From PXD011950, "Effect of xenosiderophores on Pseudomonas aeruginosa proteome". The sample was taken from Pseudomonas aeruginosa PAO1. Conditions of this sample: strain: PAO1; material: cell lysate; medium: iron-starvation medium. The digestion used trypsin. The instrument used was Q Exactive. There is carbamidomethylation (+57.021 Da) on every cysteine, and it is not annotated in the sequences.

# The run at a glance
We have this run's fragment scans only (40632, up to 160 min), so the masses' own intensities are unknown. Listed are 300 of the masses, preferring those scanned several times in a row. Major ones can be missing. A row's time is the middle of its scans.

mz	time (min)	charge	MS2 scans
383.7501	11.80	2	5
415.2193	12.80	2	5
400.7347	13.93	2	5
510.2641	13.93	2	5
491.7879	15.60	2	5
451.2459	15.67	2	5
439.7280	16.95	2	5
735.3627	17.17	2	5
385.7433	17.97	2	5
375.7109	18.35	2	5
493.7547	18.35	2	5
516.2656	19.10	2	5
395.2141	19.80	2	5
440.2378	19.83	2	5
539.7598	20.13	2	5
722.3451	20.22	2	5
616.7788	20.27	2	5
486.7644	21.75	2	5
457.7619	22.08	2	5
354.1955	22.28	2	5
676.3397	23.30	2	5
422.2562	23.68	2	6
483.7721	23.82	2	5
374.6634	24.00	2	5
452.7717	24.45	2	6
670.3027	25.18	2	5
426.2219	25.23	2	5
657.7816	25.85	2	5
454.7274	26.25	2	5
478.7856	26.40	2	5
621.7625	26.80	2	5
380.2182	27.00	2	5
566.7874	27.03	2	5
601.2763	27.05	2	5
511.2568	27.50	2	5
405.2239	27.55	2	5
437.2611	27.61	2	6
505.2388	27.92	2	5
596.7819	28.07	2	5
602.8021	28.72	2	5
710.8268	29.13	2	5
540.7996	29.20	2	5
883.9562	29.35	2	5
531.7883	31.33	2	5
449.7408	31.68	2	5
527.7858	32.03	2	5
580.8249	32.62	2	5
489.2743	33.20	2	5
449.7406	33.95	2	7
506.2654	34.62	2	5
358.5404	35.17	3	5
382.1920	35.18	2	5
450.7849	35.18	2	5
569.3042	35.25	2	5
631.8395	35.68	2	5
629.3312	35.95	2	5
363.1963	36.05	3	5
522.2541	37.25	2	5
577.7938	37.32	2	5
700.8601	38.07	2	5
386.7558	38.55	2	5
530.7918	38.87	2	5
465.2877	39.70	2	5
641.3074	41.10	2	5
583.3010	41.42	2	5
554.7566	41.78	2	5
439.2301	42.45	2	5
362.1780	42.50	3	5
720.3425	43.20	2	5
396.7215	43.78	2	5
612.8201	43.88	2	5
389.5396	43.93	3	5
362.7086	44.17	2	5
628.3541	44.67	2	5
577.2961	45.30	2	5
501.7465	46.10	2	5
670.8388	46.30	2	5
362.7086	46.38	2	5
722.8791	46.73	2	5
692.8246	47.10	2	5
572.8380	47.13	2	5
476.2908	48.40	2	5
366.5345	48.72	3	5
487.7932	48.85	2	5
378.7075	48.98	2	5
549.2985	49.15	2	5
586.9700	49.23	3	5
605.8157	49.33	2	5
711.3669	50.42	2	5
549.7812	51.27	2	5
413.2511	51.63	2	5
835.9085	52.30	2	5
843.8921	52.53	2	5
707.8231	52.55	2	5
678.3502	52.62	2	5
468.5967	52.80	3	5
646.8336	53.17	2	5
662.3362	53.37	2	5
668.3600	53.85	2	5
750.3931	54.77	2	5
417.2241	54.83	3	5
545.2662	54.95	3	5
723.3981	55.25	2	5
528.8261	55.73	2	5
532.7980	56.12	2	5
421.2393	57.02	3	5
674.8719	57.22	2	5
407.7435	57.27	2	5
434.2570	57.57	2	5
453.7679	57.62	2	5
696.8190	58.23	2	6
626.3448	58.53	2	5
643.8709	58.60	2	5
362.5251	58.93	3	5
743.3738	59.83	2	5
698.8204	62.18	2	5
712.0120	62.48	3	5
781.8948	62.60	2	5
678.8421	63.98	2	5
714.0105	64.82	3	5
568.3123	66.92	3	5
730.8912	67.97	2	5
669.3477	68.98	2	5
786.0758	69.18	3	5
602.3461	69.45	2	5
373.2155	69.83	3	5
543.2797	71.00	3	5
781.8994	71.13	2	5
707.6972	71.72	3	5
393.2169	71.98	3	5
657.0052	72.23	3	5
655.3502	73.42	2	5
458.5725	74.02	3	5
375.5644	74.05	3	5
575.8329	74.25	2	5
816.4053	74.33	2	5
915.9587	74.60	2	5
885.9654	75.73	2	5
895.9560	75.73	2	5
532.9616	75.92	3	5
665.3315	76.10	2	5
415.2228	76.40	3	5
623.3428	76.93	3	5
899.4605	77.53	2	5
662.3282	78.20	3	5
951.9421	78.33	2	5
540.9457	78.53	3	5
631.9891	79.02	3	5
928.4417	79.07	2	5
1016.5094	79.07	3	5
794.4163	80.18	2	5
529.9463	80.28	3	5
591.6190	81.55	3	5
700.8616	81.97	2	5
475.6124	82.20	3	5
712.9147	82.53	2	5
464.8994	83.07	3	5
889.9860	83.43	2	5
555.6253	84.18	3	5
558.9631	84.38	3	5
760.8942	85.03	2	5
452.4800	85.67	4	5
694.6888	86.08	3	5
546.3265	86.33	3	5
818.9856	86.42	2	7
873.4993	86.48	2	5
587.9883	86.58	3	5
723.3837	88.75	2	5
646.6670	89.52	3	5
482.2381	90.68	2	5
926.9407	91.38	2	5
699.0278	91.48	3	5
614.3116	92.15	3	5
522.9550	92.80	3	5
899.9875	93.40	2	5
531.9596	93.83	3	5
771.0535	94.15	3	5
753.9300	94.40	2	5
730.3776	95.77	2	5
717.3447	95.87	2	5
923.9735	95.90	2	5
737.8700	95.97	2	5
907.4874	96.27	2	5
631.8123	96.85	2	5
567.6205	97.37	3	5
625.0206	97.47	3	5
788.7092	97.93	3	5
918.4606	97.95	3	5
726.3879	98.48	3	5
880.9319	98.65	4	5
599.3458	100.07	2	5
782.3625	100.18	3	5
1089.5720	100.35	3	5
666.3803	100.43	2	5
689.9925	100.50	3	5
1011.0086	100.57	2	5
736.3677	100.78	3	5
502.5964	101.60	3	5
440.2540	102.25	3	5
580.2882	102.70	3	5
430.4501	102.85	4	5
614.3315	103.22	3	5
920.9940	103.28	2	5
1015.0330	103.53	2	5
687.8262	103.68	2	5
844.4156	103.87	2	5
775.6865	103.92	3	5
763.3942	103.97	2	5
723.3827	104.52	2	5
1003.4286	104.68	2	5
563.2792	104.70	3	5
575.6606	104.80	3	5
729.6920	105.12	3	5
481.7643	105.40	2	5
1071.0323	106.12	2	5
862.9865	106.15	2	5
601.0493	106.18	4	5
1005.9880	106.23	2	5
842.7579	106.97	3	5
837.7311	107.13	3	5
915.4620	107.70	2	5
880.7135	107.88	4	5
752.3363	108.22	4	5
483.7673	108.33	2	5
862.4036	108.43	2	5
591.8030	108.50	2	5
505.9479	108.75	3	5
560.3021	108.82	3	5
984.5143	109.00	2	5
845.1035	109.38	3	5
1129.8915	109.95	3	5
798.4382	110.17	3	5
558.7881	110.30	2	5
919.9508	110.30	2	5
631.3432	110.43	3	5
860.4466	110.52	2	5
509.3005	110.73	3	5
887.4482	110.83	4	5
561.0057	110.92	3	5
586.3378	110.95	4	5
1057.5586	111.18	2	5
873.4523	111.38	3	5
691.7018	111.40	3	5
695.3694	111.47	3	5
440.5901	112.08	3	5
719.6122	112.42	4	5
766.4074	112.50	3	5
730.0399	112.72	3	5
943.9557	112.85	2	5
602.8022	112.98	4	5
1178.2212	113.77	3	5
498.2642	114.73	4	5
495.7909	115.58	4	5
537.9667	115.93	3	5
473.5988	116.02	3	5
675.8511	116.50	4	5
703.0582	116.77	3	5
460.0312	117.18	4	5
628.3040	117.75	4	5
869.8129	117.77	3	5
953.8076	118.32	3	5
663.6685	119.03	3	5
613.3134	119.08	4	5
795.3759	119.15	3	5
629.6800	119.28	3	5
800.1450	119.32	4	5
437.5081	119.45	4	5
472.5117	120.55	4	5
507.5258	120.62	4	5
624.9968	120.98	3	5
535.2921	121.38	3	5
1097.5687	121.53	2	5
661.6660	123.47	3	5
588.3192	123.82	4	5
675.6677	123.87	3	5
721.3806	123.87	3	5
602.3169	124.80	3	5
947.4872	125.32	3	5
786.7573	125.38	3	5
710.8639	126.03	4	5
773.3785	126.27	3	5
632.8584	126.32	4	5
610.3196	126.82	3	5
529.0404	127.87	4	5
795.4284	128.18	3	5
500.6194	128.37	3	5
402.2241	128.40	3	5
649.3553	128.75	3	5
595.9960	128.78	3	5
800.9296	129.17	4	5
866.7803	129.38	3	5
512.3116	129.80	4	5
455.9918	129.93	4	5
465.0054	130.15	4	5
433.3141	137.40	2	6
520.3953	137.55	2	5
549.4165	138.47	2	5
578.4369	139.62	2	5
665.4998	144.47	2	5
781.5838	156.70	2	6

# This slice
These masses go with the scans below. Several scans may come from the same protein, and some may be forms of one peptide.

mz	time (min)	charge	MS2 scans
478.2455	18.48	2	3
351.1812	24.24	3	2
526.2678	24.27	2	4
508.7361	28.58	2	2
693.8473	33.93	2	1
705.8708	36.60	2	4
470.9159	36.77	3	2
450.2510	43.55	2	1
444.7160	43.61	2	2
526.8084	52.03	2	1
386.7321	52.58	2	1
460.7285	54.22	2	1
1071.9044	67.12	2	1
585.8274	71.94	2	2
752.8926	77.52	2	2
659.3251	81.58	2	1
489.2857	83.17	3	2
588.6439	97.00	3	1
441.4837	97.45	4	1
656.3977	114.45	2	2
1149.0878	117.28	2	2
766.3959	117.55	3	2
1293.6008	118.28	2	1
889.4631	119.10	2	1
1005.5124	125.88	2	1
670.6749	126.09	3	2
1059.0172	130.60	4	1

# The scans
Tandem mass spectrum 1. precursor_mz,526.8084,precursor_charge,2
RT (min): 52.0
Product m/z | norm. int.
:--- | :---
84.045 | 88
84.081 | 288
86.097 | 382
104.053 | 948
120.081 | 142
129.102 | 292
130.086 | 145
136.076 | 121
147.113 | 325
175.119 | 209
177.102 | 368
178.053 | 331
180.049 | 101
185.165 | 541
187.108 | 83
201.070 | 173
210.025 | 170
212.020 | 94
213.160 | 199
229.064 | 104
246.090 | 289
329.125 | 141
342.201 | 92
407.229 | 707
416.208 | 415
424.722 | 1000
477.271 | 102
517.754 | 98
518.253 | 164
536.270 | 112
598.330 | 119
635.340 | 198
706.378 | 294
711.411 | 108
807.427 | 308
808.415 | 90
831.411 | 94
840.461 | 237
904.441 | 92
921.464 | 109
Call: VIELHNVTK (confidence 99%)
Ions assigned:
84.045: imm. E-H2O
84.081: imm. K-NH3
86.097: imm. L/I
129.102: y(1)-H2O+
130.086: y(1)-NH3+
147.113: y(1)+
185.165: a(2)+
213.160: b(2)+
342.201: b(3)+
477.271: y(8)++
598.330: y(5)+
706.378: b(6)+
711.411: y(6)+
840.461: y(7)+
Probable second peptide in the scan: MNTAVEPYK, 2+, precursor 526.76. Ions: b(2)+ 246.090, y(3)+ 407.229, y(4)+ 536.270, y(5)+ 635.340, y(7)+ 807.427, y(8)+ 921.464

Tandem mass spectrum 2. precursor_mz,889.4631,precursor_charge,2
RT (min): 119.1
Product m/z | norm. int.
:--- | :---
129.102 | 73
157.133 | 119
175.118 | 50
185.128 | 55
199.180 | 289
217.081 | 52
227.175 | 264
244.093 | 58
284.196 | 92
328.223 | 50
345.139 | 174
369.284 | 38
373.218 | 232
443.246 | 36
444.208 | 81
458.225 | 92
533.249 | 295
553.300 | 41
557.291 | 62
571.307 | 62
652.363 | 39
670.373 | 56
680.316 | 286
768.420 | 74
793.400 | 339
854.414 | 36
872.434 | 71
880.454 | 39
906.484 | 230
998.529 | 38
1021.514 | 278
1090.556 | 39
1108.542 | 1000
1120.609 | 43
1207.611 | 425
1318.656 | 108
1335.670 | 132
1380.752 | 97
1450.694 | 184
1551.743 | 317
Call: ILTDQVSDILFCPTR (confidence 99%)
Ions assigned:
175.118: y(1)+
199.180: a(2)+
217.081: internal-TD
227.175: b(2)+
244.093: internal-DQ
328.223: b(3)+
345.139: internal-TDQ
373.218: y(3)+
443.246: b(4)+
444.208: internal-TDQV
458.225: internal-LTDQ
533.249: y(4)+
553.300: b(5)-H2O+
571.307: b(5)+
652.363: b(6)-H2O+
670.373: b(6)+
680.316: y(5)+
793.400: y(6)+
872.434: b(8)+
880.454: prec-H2O++
906.484: y(7)+
1021.514: y(8)+
1108.542: y(9)+
1207.611: y(10)+
1335.670: y(11)+
1450.694: y(12)+
1551.743: y(13)+

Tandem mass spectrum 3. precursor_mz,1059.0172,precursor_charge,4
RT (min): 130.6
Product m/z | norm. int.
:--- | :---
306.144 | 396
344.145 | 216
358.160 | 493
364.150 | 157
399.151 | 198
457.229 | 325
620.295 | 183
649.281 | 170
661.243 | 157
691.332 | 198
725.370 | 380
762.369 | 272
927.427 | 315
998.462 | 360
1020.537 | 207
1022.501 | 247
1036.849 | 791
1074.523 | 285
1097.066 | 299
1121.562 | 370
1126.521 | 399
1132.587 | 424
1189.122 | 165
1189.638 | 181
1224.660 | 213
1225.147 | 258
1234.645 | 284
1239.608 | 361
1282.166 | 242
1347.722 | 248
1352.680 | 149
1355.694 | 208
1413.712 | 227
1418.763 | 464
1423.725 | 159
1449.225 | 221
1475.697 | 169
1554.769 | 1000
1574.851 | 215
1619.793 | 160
Call: LDEVYAAYAEPDADFDALAAEQAKLEAILQASDGHNLER (confidence 99%)
Ions assigned:
306.144: internal-YAA
344.145: internal-DEV
358.160: b(3)+
364.150: internal-YAE
399.151: internal-PDAD
457.229: b(4)+
620.295: b(5)+
661.243: internal-PDADFD
691.332: b(6)+
725.370: y(6)+
762.369: b(7)+
927.427: y(8)+
998.462: y(9)+
1036.849: y(29)+++
1097.066: y(20)++
1126.521: y(10)+
1132.587: y(21)++
1189.122: y(22)++
1224.660: y(23)++
1239.608: y(11)+
1282.166: y(24)++
1352.680: y(12)+
1355.694: y(25)++
1423.725: y(13)+
1554.769: y(29)++
Probable second peptide in the scan: ITEQAGVALIVDEIQSGFAR, 2+, precursor 1059.07. Ions: y(10)+ 1121.562, y(11)+ 1234.645, y(12)+ 1347.722, y(13)+ 1418.763, y(15)+ 1574.851

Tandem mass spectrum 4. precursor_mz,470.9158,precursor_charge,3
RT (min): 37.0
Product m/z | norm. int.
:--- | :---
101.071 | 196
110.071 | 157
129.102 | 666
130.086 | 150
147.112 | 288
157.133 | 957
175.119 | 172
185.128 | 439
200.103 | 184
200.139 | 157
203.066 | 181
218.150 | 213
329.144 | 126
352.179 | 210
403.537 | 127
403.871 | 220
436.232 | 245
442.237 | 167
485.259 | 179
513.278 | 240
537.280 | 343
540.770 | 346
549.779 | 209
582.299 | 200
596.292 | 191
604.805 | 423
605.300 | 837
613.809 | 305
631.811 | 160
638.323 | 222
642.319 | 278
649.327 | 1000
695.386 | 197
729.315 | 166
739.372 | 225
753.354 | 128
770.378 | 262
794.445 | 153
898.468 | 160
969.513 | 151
Call: LAQEAKQEASHAK (confidence 99%)
Ions assigned:
101.071: imm. Q
110.071: imm. H
129.102: y(1)-H2O+
130.086: y(1)-NH3+
147.112: y(1)+
157.133: a(2)+
185.128: b(2)+
200.103: internal-AQ
200.139: y(2)-H2O+
218.150: y(2)+
329.144: internal-AQE
485.259: b(9)++
513.278: y(5)+
540.770: y(10)-H2O++
549.779: y(10)++
604.805: y(11)-H2O++
605.300: y(11)-NH3++
613.809: y(11)++
642.319: y(6)+
649.327: y(12)++
753.354: y(7)-NH3+
770.378: y(7)+
898.468: b(8)+
969.513: b(9)+

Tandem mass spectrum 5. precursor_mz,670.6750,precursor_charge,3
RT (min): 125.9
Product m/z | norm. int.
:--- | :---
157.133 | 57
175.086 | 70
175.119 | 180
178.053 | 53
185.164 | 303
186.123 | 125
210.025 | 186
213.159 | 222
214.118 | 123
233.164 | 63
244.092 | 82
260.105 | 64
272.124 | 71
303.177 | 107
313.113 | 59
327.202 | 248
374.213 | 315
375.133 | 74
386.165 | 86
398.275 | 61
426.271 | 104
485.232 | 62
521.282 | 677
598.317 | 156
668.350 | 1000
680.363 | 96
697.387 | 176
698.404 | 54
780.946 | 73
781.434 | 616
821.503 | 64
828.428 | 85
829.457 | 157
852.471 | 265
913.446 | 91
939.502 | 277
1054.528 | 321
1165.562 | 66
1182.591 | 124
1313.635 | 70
Call: IVNVGDVMQDSALFFAQR (confidence 99%)
Ions assigned:
175.119: y(1)+
185.164: a(2)+
186.123: internal-VN-CO
213.159: b(2)+
214.118: internal-VN
244.092: internal-QD
260.105: internal-MQ
272.124: internal-VGD
303.177: y(2)+
327.202: b(3)+
374.213: y(3)+
375.133: internal-MQD
386.165: internal-NVGD
398.275: a(4)+
426.271: b(4)+
521.282: y(4)+
598.317: b(6)+
668.350: y(5)+
680.363: b(7)-NH3+
697.387: b(7)+
781.434: y(6)+
828.428: b(8)+
852.471: y(7)+
939.502: y(8)+
1054.528: y(9)+
1165.562: y(10)-NH3+
1182.591: y(10)+
1313.635: y(11)+

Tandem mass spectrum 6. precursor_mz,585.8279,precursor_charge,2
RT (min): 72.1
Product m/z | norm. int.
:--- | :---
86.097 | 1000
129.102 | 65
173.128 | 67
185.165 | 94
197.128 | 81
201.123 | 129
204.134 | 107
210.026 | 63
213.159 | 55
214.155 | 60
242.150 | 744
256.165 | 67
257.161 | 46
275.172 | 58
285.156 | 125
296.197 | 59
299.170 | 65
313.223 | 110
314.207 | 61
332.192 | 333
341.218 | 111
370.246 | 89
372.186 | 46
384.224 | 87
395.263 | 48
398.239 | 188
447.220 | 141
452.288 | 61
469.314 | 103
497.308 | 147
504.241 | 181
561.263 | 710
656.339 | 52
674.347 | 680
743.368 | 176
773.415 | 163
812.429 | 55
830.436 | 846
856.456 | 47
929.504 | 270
Call: GAIVGVIGGN(deam)GAGK (confidence 99%)
Ions assigned:
86.097: imm. L/I
129.102: y(1)-H2O+
185.165: internal-IV-CO
204.134: y(2)+
213.159: internal-IV
214.155: a(3)+
242.150: b(3)+
256.165: internal-VGV
257.161: y(3)-H2O+
275.172: y(3)+
313.223: a(4)+
332.192: y(4)+
341.218: b(4)+
370.246: a(5)+
398.239: b(5)+
447.220: y(5)+
469.314: a(6)+
497.308: b(6)+
504.241: y(6)+
561.263: y(7)+
674.347: y(8)+
773.415: y(9)+
830.436: y(10)+
929.504: y(11)+

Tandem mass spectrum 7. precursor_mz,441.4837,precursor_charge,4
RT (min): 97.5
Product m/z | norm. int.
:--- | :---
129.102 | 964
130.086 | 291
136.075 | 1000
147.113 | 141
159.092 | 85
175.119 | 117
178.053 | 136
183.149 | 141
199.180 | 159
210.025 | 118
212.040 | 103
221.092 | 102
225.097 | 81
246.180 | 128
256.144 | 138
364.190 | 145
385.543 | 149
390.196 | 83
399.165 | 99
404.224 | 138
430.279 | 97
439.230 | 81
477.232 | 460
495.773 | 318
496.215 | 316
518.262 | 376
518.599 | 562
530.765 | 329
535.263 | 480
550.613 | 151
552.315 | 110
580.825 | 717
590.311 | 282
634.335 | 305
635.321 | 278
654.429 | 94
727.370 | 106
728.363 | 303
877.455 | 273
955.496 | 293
Call: LPPWDAKVEHLSGGEK (confidence 99%)
Ions assigned:
129.102: y(1)-H2O+
130.086: y(1)-NH3+
147.113: y(1)+
159.092: imm. W
183.149: a(2)+
364.190: y(7)++
385.543: y(11)+++
390.196: y(4)+
399.165: internal-PWD
477.232: y(5)+
496.215: internal-PPWD
518.262: y(14)+++
518.599: y(14)+++ isotope
550.613: y(15)+++
590.311: y(6)+
635.321: y(12)++
727.370: y(7)+
728.363: y(13)++
Probable second peptide in the scan: YGLIDKVMTQR, 3+, precursor 441.91. Ions: y(1)+ 175.119, b(2)+ 221.092, y(3)+ 404.224, y(4)+ 535.263, y(5)+ 634.335, y(7)+ 877.455

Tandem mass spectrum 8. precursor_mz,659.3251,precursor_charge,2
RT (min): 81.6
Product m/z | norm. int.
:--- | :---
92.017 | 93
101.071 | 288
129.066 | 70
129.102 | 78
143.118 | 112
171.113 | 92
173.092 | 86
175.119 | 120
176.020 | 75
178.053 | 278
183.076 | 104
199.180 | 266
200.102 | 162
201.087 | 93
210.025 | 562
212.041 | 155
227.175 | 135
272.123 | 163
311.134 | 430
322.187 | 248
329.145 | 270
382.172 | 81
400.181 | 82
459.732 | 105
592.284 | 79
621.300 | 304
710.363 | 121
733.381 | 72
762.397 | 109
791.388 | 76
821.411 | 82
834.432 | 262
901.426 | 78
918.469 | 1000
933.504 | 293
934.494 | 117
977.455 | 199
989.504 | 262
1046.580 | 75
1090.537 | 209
Call: EAQAPSLPSDFR (confidence 99%)
Ions assigned:
101.071: imm. Q
173.092: a(2)+
175.119: y(1)+
183.076: b(2)-H2O+
200.102: internal-AQ
201.087: b(2)+
311.134: b(3)-H2O+
322.187: y(2)+
329.145: b(3)+
382.172: b(4)-H2O+
400.181: b(4)+
459.732: y(8)++
621.300: y(5)+
821.411: y(7)+
918.469: y(8)+
989.504: y(9)+

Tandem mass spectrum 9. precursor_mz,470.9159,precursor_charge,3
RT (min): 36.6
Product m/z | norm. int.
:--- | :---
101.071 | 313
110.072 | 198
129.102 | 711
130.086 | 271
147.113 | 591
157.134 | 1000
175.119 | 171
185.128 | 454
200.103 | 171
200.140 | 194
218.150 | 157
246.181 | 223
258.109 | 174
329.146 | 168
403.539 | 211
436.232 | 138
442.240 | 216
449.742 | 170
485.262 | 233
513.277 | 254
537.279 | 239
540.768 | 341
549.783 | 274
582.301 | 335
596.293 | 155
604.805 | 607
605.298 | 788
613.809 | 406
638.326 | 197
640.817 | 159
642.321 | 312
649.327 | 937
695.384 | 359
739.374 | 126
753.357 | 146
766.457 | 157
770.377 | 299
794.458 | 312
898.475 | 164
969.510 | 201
Same precursor as scan 4 and at about the same time. Shared peaks include scan 4's b(9)++, y(1)+, y(2)+, y(6)+, y(7)+, y(10)++, y(11)++ and y(12)++.
Call: LAQEAKQEASHAK (confidence 99%)
Ions assigned:
101.071: imm. Q
110.072: imm. H
129.102: y(1)-H2O+
130.086: y(1)-NH3+
147.113: y(1)+
157.134: a(2)+
185.128: b(2)+
200.103: internal-AQ
200.140: y(2)-H2O+
218.150: y(2)+
258.109: internal-QE
329.146: internal-AQE
442.240: y(4)+
449.742: b(8)++
485.262: b(9)++
540.768: y(10)-H2O++
549.783: y(10)++
604.805: y(11)-H2O++
605.298: y(11)-NH3++
613.809: y(11)++
640.817: y(12)-NH3++
642.321: y(6)+
649.327: y(12)++
753.357: y(7)-NH3+
770.377: y(7)+
898.475: b(8)+
969.510: b(9)+

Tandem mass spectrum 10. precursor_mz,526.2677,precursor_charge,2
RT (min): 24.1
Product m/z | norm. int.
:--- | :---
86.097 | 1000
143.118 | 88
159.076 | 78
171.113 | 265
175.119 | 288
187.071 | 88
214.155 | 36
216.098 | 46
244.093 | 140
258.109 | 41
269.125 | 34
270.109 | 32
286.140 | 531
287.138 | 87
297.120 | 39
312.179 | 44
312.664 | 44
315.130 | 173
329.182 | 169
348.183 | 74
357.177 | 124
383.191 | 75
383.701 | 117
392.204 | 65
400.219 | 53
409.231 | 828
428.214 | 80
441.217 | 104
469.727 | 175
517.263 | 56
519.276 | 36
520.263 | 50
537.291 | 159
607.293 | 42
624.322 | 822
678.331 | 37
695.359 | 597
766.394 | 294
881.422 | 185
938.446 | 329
Call: LGDAASQPHR (confidence 99%)
Ions assigned:
86.097: imm. L/I
143.118: a(2)+
159.076: internal-AS
171.113: b(2)+
175.119: y(1)+
187.071: internal-DA
216.098: internal-SQ
244.093: internal-GDA
258.109: internal-DAA
269.125: internal-ASQ-H2O
286.140: b(3)+
287.138: internal-ASQ
312.179: y(2)+
312.664: y(5)++
315.130: internal-GDAA
329.182: a(4)+
348.183: y(6)++
357.177: b(4)+
383.701: y(7)++
392.204: y(3)-NH3+
400.219: a(5)+
409.231: y(3)+
428.214: b(5)+
441.217: y(8)++
469.727: y(9)++
517.263: prec-H2O++
519.276: y(4)-H2O+
520.263: y(4)-NH3+
537.291: y(4)+
607.293: y(5)-NH3+
624.322: y(5)+
678.331: y(6)-NH3+
695.359: y(6)+
766.394: y(7)+
881.422: y(8)+
938.446: y(9)+

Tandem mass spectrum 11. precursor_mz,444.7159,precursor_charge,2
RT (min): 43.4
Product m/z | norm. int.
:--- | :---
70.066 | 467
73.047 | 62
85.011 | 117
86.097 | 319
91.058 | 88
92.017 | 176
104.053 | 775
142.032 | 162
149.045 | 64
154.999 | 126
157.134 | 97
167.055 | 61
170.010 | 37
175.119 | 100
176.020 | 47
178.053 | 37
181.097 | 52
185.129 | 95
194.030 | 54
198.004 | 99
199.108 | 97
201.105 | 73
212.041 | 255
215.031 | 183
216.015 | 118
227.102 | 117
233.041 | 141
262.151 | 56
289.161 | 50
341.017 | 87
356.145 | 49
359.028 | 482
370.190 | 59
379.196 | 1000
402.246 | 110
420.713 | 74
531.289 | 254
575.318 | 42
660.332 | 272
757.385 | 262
Call: MPEEINR (confidence 99%)
Ions assigned:
70.066: imm. P
86.097: imm. L/I
104.053: imm. M
175.119: y(1)+
199.108: internal-PE-CO
201.105: a(2)+
227.102: internal-PE
289.161: y(2)+
356.145: internal-PEE
370.190: y(6)-H2O++
379.196: y(6)++
402.246: y(3)+
531.289: y(4)+
660.332: y(5)+
757.385: y(6)+

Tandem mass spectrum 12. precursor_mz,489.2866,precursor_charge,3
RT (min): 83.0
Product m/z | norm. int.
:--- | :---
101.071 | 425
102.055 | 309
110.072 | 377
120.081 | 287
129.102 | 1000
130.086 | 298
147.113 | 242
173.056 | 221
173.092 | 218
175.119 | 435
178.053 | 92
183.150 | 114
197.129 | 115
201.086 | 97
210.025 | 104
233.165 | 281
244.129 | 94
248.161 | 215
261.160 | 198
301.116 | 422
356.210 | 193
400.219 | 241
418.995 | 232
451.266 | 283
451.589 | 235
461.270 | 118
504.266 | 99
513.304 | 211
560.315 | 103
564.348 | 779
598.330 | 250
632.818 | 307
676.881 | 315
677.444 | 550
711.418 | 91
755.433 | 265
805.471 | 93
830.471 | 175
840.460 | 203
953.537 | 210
Compared with scan 1, the neutral mass is about 413.24 Da heavier. Recurring here: scan 1's y(1)+, y(5)+, y(6)+ and y(7)+. Shifted by that mass: that scan's b(3)+ to 755.433 (b(7)+ here).
Call: LGDKVIELHNVTK (confidence 99%)
Ions assigned:
102.055: imm. E
110.072: imm. H
129.102: y(1)-H2O+
130.086: y(1)-NH3+
147.113: y(1)+
248.161: y(2)+
356.210: y(6)++
400.219: internal-GDKV
451.589: y(12)+++
461.270: y(4)+
513.304: b(5)+
560.315: b(10)++
598.330: y(5)+
676.881: y(12)++
711.418: y(6)+
755.433: b(7)+
840.460: y(7)+
953.537: y(8)+

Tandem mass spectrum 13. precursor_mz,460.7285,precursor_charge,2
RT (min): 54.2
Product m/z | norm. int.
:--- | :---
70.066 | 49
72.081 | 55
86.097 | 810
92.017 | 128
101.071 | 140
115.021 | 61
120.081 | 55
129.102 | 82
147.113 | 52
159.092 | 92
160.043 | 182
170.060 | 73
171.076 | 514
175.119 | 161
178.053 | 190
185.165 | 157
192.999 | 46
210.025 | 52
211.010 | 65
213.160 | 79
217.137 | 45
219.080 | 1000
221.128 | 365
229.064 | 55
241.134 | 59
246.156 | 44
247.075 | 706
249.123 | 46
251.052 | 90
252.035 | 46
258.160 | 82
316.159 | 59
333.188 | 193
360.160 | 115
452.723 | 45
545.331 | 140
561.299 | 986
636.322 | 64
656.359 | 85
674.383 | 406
Call: DMIVESAR (confidence 95%)
Ions assigned:
72.081: imm. V
86.097: imm. L/I
175.119: y(1)+
185.165: internal-IV-CO
213.160: internal-IV
219.080: a(2)+
229.064: b(2)-H2O+
246.156: y(2)+
247.075: b(2)+
316.159: y(3)-NH3+
333.188: y(3)+
360.160: b(3)+
561.299: y(5)+
674.383: y(6)+

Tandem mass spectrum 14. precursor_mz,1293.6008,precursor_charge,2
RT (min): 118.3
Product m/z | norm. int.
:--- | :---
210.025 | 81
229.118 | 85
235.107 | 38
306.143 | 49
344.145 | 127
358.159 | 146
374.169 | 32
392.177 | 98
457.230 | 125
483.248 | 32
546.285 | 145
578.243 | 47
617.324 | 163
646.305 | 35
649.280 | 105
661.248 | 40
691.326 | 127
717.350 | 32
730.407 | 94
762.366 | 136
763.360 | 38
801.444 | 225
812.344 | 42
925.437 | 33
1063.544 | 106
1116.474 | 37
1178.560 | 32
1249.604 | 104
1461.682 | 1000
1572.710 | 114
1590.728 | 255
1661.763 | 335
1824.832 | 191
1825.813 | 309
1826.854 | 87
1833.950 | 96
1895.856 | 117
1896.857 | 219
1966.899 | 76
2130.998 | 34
Compared with scan 3, this peptide measures about 1646.85 Da lighter. The peaks in common include that scan's b(3)+, b(4)+, b(6)+ and b(7)+.
Call: LDEVYAAYAEPDADFDALAAEQAK (confidence 99%)
Ions assigned:
229.118: b(2)+
235.107: internal-YA
306.143: internal-YAA
344.145: internal-DEV
358.159: b(3)+
457.230: b(4)+
546.285: y(5)+
617.324: y(6)+
661.248: internal-PDADFD
691.326: b(6)+
730.407: y(7)+
762.366: b(7)+
801.444: y(8)+
925.437: b(8)+
1063.544: y(10)+
1178.560: y(11)+
1249.604: y(12)+
1461.682: y(14)+
1572.710: y(15)-H2O+
1590.728: y(15)+
1661.763: y(16)+
1824.832: y(17)+
1895.856: y(18)+
1896.857: y(18)+ isotope
1966.899: y(19)+

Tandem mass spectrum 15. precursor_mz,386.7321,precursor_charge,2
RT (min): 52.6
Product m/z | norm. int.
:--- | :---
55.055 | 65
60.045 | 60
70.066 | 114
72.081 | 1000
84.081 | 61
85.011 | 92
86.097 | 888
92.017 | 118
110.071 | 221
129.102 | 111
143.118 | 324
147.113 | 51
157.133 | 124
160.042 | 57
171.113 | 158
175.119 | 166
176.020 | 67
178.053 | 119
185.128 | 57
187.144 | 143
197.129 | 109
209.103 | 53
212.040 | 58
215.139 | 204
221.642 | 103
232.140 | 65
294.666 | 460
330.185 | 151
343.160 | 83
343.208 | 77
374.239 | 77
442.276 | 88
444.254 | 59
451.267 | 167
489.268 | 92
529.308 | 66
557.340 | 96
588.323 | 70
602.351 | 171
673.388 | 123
Call: VAIDNLK (confidence 99%)
Ions assigned:
72.081: imm. V
84.081: imm. K-NH3
86.097: imm. L/I
129.102: y(1)-H2O+
143.118: a(2)+
147.113: y(1)+
157.133: internal-AI-CO
171.113: b(2)+
185.128: internal-AI
343.160: internal-IDN
374.239: y(3)+
489.268: y(4)+
602.351: y(5)+
673.388: y(6)+

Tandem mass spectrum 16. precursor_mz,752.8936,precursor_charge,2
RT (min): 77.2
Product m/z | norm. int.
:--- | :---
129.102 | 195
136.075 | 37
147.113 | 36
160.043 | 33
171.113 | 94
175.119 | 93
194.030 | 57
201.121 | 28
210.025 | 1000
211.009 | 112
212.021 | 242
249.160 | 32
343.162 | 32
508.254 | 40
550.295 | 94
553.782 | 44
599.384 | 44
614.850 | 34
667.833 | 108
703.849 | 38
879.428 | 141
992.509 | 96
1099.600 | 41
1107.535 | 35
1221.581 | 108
Relative to scan 15, the neutral mass is about 732.32 Da heavier. Recurring here: scan 15's b(2)+. Moved by the same mass: scan 15's y(1)+ to 879.428 (y(7)+ here), y(4)+ to 1221.581 (y(10)+ here).
Call: VAIDNLKNEGFER (confidence 99%)
Ions assigned:
171.113: b(2)+
175.119: y(1)+
343.162: internal-IDN
508.254: y(4)+
553.782: y(9)++
667.833: y(11)++
879.428: y(7)+
992.509: y(8)+
1221.581: y(10)+

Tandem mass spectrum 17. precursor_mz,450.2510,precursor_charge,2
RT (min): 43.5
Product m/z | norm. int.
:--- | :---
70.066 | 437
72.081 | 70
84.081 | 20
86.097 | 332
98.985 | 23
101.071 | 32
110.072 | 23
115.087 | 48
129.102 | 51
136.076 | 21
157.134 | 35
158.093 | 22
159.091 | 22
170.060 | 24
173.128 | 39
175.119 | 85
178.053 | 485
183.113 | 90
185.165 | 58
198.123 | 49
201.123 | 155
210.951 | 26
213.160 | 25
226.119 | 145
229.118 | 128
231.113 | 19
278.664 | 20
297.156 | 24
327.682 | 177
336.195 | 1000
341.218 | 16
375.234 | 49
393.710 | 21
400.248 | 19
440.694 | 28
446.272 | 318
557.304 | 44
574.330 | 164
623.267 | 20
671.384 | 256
Call: LDPQATVR (confidence 99%)
Ions assigned:
70.066: imm. P
72.081: imm. V
86.097: imm. L/I
101.071: imm. Q
158.093: y(1)-NH3+
175.119: y(1)+
198.123: internal-PQ-CO
201.123: a(2)+
226.119: internal-PQ
229.118: b(2)+
278.664: y(5)-H2O++
297.156: internal-PQA
327.682: y(6)-NH3++
336.195: y(6)++
375.234: y(3)+
393.710: y(7)++
446.272: y(4)+
557.304: y(5)-NH3+
574.330: y(5)+
671.384: y(6)+

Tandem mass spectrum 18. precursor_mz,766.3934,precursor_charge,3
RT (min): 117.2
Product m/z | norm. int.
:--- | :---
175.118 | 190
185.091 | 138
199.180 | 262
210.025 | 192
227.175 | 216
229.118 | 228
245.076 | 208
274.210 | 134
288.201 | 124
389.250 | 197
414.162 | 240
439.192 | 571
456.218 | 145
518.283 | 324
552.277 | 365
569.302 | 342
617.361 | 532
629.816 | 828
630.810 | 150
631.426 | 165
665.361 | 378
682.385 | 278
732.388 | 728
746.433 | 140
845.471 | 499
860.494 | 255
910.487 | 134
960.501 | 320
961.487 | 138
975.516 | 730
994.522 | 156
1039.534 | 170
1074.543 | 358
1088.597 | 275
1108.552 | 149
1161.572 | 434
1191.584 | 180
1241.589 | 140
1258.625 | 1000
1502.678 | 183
Call: QGGNVLLLDEPSNDLDVETLR (confidence 99%)
Ions assigned:
175.118: y(1)+
185.091: internal-PS
199.180: internal-LL-CO
227.175: internal-LL
229.118: internal-LD
245.076: internal-DE
288.201: y(2)+
389.250: y(3)+
414.162: internal-PSND
439.192: b(5)-NH3+
456.218: b(5)+
552.277: b(6)-NH3+
569.302: b(6)+
617.361: y(5)+
629.816: y(11)++
665.361: b(7)-NH3+
682.385: b(7)+
732.388: y(6)+
845.471: y(7)+
910.487: b(9)+
960.501: y(8)+
1039.534: b(10)+
1074.543: y(9)+
1161.572: y(10)+
1241.589: y(11)-NH3+
1258.625: y(11)+
1502.678: y(13)+

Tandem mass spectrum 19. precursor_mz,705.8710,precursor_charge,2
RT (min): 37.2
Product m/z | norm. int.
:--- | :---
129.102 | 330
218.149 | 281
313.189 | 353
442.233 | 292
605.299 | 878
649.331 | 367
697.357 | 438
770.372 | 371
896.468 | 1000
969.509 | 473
Same neutral mass as scan 9, in a different charge state. Recurring here: scan 9's b(9)+, y(2)+, y(7)+ and y(12)++.
Call: LAQEAKQEASHAK (confidence 99%)
Ions assigned:
129.102: y(1)-H2O+
218.149: y(2)+
313.189: b(3)+
442.233: b(4)+
605.299: y(11)-NH3++
649.331: y(12)++
697.357: prec-NH3++
770.372: y(7)+
969.509: b(9)+

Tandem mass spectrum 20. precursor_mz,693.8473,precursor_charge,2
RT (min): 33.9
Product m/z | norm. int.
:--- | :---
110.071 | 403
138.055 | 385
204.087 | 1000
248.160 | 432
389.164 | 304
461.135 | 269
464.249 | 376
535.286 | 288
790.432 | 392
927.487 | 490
Call: TSEAAHTAELQTK (confidence 90%)
Ions assigned:
110.071: imm. H
248.160: y(2)+
389.164: b(4)+
464.249: y(8)++
535.286: y(10)++
790.432: y(7)+
927.487: y(8)+

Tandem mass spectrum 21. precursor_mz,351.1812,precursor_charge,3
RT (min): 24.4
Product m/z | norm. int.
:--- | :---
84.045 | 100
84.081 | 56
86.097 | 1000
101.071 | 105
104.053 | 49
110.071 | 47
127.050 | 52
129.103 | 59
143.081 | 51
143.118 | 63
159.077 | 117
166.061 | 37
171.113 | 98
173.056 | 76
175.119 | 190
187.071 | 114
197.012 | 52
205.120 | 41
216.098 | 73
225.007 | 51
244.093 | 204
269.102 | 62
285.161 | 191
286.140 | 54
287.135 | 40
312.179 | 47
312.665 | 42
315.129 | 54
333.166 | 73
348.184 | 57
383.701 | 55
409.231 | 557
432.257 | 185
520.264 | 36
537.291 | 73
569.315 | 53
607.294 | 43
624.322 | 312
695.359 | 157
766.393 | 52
Same neutral mass as scan 10, in a different charge state and at about the same time. The peaks in common include scan 10's y(3)+, y(4)+, y(5)+, y(5)++, y(6)+, y(6)++, y(7)+ and y(7)++.
Call: LGDAASQPHR (confidence 99%)
Ions assigned:
84.045: imm. Q-NH3
86.097: imm. L/I
101.071: imm. Q
110.071: imm. H
143.081: internal-AA
143.118: a(2)+
159.077: internal-AS
171.113: b(2)+
173.056: internal-GD
175.119: y(1)+
187.071: internal-DA
205.120: y(3)++
216.098: internal-SQ
244.093: internal-GDA
286.140: b(3)+
287.135: internal-ASQ
312.179: y(2)+
312.665: y(5)++
315.129: internal-GDAA
348.184: y(6)++
383.701: y(7)++
409.231: y(3)+
520.264: y(4)-NH3+
537.291: y(4)+
607.294: y(5)-NH3+
624.322: y(5)+
695.359: y(6)+
766.393: y(7)+

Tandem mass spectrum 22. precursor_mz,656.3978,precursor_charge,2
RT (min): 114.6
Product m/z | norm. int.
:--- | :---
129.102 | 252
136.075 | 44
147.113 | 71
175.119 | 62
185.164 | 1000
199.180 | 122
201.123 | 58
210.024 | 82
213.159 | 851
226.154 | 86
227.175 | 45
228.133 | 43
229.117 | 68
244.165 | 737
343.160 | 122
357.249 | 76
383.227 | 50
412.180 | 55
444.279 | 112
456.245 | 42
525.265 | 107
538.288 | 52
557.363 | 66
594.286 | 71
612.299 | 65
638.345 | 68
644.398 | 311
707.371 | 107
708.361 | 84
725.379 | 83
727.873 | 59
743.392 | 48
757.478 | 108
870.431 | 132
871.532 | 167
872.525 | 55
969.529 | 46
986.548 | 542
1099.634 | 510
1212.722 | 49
Call: VLIDNLSLSIPK (confidence 99%)
Ions assigned:
129.102: y(1)-H2O+
147.113: y(1)+
185.164: a(2)+
199.180: internal-LI-CO
201.123: internal-LS
213.159: b(2)+
226.154: y(2)-H2O+
227.175: internal-LI
228.133: internal-NL
229.117: internal-ID
244.165: y(2)+
343.160: internal-IDN
357.249: y(3)+
444.279: y(4)+
456.245: internal-LIDN
538.288: b(5)-NH3+
557.363: y(5)+
644.398: y(6)+
757.478: y(7)+
969.529: y(9)-NH3+
986.548: y(9)+
1099.634: y(10)+
1212.722: y(11)+

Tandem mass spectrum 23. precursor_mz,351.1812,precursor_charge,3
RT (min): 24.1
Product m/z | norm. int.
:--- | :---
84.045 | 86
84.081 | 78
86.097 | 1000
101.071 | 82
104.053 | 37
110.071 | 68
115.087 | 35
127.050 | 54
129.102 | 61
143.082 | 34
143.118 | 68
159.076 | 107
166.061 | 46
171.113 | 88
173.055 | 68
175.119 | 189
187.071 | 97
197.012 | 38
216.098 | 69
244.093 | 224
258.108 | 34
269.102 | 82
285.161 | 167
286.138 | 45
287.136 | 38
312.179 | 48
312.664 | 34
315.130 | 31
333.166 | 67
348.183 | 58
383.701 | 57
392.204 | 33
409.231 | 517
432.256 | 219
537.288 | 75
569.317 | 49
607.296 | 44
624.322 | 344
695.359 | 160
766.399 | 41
The same precursor as scan 21 and at about the same time. Recurring here: scan 21's y(3)+, y(4)+, y(5)+, y(5)++, y(6)+, y(6)++, y(7)+ and y(7)++.
Call: LGDAASQPHR (confidence 99%)
Ions assigned:
84.045: imm. Q-NH3
86.097: imm. L/I
101.071: imm. Q
110.071: imm. H
115.087: internal-AA-CO
143.082: internal-AA
143.118: a(2)+
159.076: internal-AS
171.113: b(2)+
173.055: internal-GD
175.119: y(1)+
187.071: internal-DA
216.098: internal-SQ
244.093: internal-GDA
258.108: internal-DAA
286.138: b(3)+
287.136: internal-ASQ
312.179: y(2)+
312.664: y(5)++
315.130: internal-GDAA
348.183: y(6)++
383.701: y(7)++
392.204: y(3)-NH3+
409.231: y(3)+
537.288: y(4)+
607.296: y(5)-NH3+
624.322: y(5)+
695.359: y(6)+
766.399: y(7)+

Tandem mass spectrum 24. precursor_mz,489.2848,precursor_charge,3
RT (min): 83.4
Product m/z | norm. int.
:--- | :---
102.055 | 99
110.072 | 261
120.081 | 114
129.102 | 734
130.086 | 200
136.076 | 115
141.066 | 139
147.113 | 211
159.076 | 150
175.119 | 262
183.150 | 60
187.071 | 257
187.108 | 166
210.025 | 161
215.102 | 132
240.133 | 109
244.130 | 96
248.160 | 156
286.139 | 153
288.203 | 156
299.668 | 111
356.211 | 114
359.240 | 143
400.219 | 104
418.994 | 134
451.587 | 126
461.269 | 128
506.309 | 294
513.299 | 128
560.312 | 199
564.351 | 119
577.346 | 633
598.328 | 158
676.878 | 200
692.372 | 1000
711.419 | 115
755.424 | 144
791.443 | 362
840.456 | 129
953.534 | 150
Same precursor as scan 12 and at about the same time. The peaks in common include that scan's y(4)+, y(5)+, y(6)+, y(6)++, y(7)+, y(8)+, y(12)++ and y(12)+++.
Call: LGDKVIELHNVTK (confidence 99%)
Ions assigned:
102.055: imm. E
110.072: imm. H
129.102: y(1)-H2O+
130.086: y(1)-NH3+
147.113: y(1)+
248.160: y(2)+
286.139: b(3)+
299.668: y(5)++
356.211: y(6)++
400.219: internal-GDKV
451.587: y(12)+++
461.269: y(4)+
513.299: b(5)+
560.312: b(10)++
598.328: y(5)+
676.878: y(12)++
711.419: y(6)+
755.424: b(7)+
840.456: y(7)+
953.534: y(8)+

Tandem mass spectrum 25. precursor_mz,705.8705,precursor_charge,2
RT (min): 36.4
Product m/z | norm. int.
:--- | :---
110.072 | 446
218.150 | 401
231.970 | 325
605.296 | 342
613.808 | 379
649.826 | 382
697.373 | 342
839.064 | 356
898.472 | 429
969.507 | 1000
Same neutral mass as scan 9, at another charge and at about the same time. Shared peaks include that scan's b(8)+, b(9)+, y(2)+ and y(11)++.
Call: LAQEAKQEASHAK (confidence 90%)
Ions assigned:
110.072: imm. H
218.150: y(2)+
605.296: y(11)-NH3++
613.808: y(11)++
898.472: b(8)+
969.507: b(9)+

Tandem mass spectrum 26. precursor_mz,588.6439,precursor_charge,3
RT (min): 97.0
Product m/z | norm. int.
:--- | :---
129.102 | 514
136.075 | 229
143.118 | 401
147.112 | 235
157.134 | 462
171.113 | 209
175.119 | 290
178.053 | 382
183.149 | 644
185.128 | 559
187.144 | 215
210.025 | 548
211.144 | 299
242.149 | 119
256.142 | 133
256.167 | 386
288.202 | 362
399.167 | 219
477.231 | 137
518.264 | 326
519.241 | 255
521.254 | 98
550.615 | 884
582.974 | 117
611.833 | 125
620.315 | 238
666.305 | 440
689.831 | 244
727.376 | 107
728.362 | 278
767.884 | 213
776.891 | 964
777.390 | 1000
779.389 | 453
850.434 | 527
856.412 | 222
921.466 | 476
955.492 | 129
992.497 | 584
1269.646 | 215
Call: LPPWDAKVEHLSGGEK selected as M+1 (confidence 99%)
Ions assigned:
129.102: y(1)-H2O+
147.112: y(1)+
183.149: a(2)+
211.144: b(2)+
399.167: internal-PWD
477.231: y(5)+
518.264: y(14)+++
550.615: y(15)+++
727.376: y(7)+
728.362: y(13)++
767.884: y(14)-H2O++
776.891: y(14)++
777.390: y(14)++ isotope
856.412: y(8)+
955.492: y(9)+
1269.646: y(12)+

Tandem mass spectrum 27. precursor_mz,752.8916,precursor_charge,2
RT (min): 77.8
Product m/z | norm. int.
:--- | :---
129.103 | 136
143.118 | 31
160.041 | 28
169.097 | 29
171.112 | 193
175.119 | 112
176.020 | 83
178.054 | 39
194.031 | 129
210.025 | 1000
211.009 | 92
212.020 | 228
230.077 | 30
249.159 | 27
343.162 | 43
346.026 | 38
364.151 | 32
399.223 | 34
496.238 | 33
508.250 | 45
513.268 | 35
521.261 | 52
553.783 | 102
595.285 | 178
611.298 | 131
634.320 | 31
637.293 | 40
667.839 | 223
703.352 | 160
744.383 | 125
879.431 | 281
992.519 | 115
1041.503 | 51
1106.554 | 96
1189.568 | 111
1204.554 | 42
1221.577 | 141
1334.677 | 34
Same precursor as scan 16. Recurring here: that scan's b(2)+, y(1)+, y(4)+, y(7)+, y(8)+, y(9)++, y(10)+ and y(11)++.
Call: VAIDNLKNEGFER (confidence 99%)
Ions assigned:
143.118: a(2)+
171.112: b(2)+
175.119: y(1)+
230.077: internal-DN
343.162: internal-IDN
399.223: b(4)+
496.238: b(5)-NH3+
508.250: y(4)+
513.268: b(5)+
553.783: y(9)++
611.298: y(10)++
637.293: y(5)+
667.839: y(11)++
703.352: y(12)++
744.383: prec-NH3++
879.431: y(7)+
992.519: y(8)+
1106.554: y(9)+
1204.554: y(10)-NH3+
1221.577: y(10)+
1334.677: y(11)+

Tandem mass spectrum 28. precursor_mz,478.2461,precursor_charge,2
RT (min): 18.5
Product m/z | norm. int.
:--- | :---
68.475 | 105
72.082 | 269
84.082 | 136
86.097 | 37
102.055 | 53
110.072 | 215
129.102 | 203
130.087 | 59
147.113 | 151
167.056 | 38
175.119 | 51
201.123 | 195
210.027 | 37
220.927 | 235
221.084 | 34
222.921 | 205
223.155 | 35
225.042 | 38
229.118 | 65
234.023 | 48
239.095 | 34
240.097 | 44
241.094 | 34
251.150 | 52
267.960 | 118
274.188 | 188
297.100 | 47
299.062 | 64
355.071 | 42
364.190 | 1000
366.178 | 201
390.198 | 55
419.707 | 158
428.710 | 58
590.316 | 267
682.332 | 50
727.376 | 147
Against scan 7, the neutral mass is about 807.43 Da lighter. Recurring here: that scan's y(1)+, y(4)+, y(6)+, y(7)+ and y(7)++.
Call: VEHLSGGEK (confidence 99%)
Ions assigned:
72.082: imm. V
84.082: imm. K-NH3
86.097: imm. L/I
102.055: imm. E
110.072: imm. H
129.102: y(1)-H2O+
130.087: y(1)-NH3+
147.113: y(1)+
201.123: a(2)+
223.155: internal-HL-CO
229.118: b(2)+
251.150: internal-HL
364.190: y(7)++
366.178: b(3)+
390.198: y(4)+
419.707: y(8)-H2O++
428.710: y(8)++
590.316: y(6)+
727.376: y(7)+

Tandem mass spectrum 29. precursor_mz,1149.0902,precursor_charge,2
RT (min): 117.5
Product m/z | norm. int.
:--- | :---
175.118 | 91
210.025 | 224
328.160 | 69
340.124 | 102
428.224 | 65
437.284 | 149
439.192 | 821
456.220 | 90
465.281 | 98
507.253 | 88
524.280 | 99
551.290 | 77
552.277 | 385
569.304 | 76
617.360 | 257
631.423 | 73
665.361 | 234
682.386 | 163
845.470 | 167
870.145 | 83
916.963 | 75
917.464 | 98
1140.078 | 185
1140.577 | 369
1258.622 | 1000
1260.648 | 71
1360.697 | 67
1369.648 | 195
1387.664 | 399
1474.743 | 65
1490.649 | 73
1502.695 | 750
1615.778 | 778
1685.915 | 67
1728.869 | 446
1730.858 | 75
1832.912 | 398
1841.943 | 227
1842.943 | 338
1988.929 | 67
The same neutral mass as scan 18, at another charge and at about the same time. Recurring here: that scan's b(5)+, b(6)+, b(7)+, y(1)+, y(5)+, y(7)+, y(11)+ and y(13)+.
Call: QGGNVLLLDEPSNDLDVETLR (confidence 90%)
Ions assigned:
175.118: y(1)+
328.160: internal-GGNV
340.124: b(4)-NH3+
428.224: a(5)+
439.192: b(5)-NH3+
456.220: b(5)+
551.290: b(6)-H2O+
552.277: b(6)-NH3+
569.304: b(6)+
617.360: y(5)+
665.361: b(7)-NH3+
682.386: b(7)+
845.470: y(7)+
1140.078: prec-H2O++
1140.577: prec-NH3++
1258.622: y(11)+
1369.648: y(12)-H2O+
1387.664: y(12)+
1502.695: y(13)+
1615.778: y(14)+
1728.869: y(15)+
1841.943: y(16)+
1842.943: y(16)+ isotope

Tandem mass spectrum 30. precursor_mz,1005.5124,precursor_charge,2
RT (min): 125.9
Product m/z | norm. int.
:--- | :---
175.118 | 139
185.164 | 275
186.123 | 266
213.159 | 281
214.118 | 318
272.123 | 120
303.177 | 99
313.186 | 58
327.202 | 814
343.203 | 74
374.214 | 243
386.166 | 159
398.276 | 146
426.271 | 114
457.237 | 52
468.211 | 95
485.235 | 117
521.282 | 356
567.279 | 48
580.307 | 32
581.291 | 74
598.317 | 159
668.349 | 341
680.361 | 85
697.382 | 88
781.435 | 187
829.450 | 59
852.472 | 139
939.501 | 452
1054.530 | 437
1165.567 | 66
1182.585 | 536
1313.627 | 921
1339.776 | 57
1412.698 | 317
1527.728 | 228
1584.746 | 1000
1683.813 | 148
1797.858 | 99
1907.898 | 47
The same neutral mass as scan 5, in a different charge state and at about the same time. Shared peaks include that scan's y(4)+, y(5)+, y(6)+, y(7)+, y(8)+, y(9)+, y(10)+ and y(11)+.
Call: IVNVGDVMQDSALFFAQR (confidence 99%)
Ions assigned:
175.118: y(1)+
185.164: a(2)+
186.123: internal-VN-CO
213.159: b(2)+
214.118: internal-VN
272.123: internal-VGD
303.177: y(2)+
313.186: internal-VNV
327.202: b(3)+
374.214: y(3)+
386.166: internal-NVGD
398.276: a(4)+
426.271: b(4)+
521.282: y(4)+
580.307: b(6)-H2O+
581.291: b(6)-NH3+
598.317: b(6)+
668.349: y(5)+
680.361: b(7)-NH3+
697.382: b(7)+
781.435: y(6)+
852.472: y(7)+
939.501: y(8)+
1054.530: y(9)+
1165.567: y(10)-NH3+
1182.585: y(10)+
1313.627: y(11)+
1412.698: y(12)+
1527.728: y(13)+
1584.746: y(14)+
1683.813: y(15)+
1797.858: y(16)+

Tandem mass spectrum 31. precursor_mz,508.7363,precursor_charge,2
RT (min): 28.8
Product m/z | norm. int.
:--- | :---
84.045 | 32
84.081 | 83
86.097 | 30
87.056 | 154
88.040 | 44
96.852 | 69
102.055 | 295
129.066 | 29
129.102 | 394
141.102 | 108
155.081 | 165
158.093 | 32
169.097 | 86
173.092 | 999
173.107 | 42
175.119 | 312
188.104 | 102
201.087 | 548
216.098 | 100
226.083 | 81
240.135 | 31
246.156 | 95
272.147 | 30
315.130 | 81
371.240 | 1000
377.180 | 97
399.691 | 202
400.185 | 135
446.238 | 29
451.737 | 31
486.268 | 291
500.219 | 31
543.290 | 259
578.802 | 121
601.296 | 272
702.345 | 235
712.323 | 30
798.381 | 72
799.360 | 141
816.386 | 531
Call: AENTDDPVR (confidence 99%)
Ions assigned:
84.045: imm. E-H2O
87.056: imm. N
88.040: imm. D
102.055: imm. E
158.093: y(1)-NH3+
173.092: a(2)+
175.119: y(1)+
188.104: internal-NT-CO
201.087: b(2)+
216.098: internal-NT
315.130: b(3)+
371.240: y(3)+
399.691: y(7)-H2O++
400.185: y(7)-NH3++
486.268: y(4)+
500.219: prec-NH3++
601.296: y(5)+
702.345: y(6)+
798.381: y(7)-H2O+
799.360: y(7)-NH3+
816.386: y(7)+

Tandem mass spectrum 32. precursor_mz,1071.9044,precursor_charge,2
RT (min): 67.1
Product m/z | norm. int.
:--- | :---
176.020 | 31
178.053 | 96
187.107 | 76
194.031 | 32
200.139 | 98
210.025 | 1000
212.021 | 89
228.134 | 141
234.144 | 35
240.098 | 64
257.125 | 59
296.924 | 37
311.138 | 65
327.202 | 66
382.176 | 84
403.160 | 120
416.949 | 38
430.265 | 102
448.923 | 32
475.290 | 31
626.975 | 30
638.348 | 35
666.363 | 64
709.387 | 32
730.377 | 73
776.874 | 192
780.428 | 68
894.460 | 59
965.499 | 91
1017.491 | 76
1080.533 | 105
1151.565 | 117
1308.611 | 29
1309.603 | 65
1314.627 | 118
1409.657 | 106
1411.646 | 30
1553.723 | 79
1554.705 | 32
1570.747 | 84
Call: unidentified

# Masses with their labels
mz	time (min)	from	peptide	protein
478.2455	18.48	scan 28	VEHLSGGEK	ettA
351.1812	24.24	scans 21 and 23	LGDAASQPHR	ettA
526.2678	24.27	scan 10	LGDAASQPHR	ettA
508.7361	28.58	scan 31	AENTDDPVR	wbpI
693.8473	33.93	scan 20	TSEAAHTAELQTK	retS
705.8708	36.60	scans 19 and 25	LAQEAKQEASHAK	ettA
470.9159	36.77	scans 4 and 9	LAQEAKQEASHAK	ettA
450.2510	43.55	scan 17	LDPQATVR	ettA
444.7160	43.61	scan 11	MPEEINR	wbpI
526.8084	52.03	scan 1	VIELHNVTK	ettA
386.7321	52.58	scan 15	VAIDNLK	wbpI
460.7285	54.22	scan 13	DMIVESAR	wbpI
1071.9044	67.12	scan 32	not assigned	-
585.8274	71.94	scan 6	GAIVGVIGGN(deam)GAGK	ettA
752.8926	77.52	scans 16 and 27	VAIDNLKNEGFER	wbpI
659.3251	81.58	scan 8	EAQAPSLPSDFR	retS
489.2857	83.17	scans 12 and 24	LGDKVIELHNVTK	ettA
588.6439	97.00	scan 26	LPPWDAKVEHLSGGEK selected as M+1	ettA
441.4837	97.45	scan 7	LPPWDAKVEHLSGGEK	ettA
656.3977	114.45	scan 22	VLIDNLSLSIPK	ettA
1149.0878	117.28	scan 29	QGGNVLLLDEPSNDLDVETLR	ettA
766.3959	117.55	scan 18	QGGNVLLLDEPSNDLDVETLR	ettA
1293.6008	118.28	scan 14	LDEVYAAYAEPDADFDALAAEQAK	ettA
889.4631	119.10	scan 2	ILTDQVSDILFCPTR	wbpI
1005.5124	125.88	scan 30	IVNVGDVMQDSALFFAQR	wbpI
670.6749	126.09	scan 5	IVNVGDVMQDSALFFAQR	wbpI
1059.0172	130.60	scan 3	LDEVYAAYAEPDADFDALAAEQAKLEAILQASDGHNLER	ettA

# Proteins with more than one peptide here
- Scans 1, 3, 4, 6, 7, 9, 10, 12, 14, 17, 18, 19, 21, 22, 23, 24, 25, 26, 28 and 29: 12 peptides of Energy-dependent translational throttle protein EttA (ettA, Q9HVJ1). These scans cover residues 80-87, 104-142, 153-168, 255-267, 319-331, 337-362, 461-481 and 538-547 of its 554 residues.
- Scans 2, 5, 11, 13, 15, 16, 27, 30 and 31: 7 peptides of UDP-2,3-diacetamido-2,3-dideoxy-D-glucuronate 2-epimerase (wbpI, G3XD61). These scans cover residues 128-162, 167-184, 205-213 and 317-324 of its 354 residues.
- Scans 8 and 20: 2 peptides of histidine kinase (retS, Q9HUV7). These scans cover residues 403-415 and 798-809 of its 942 residues.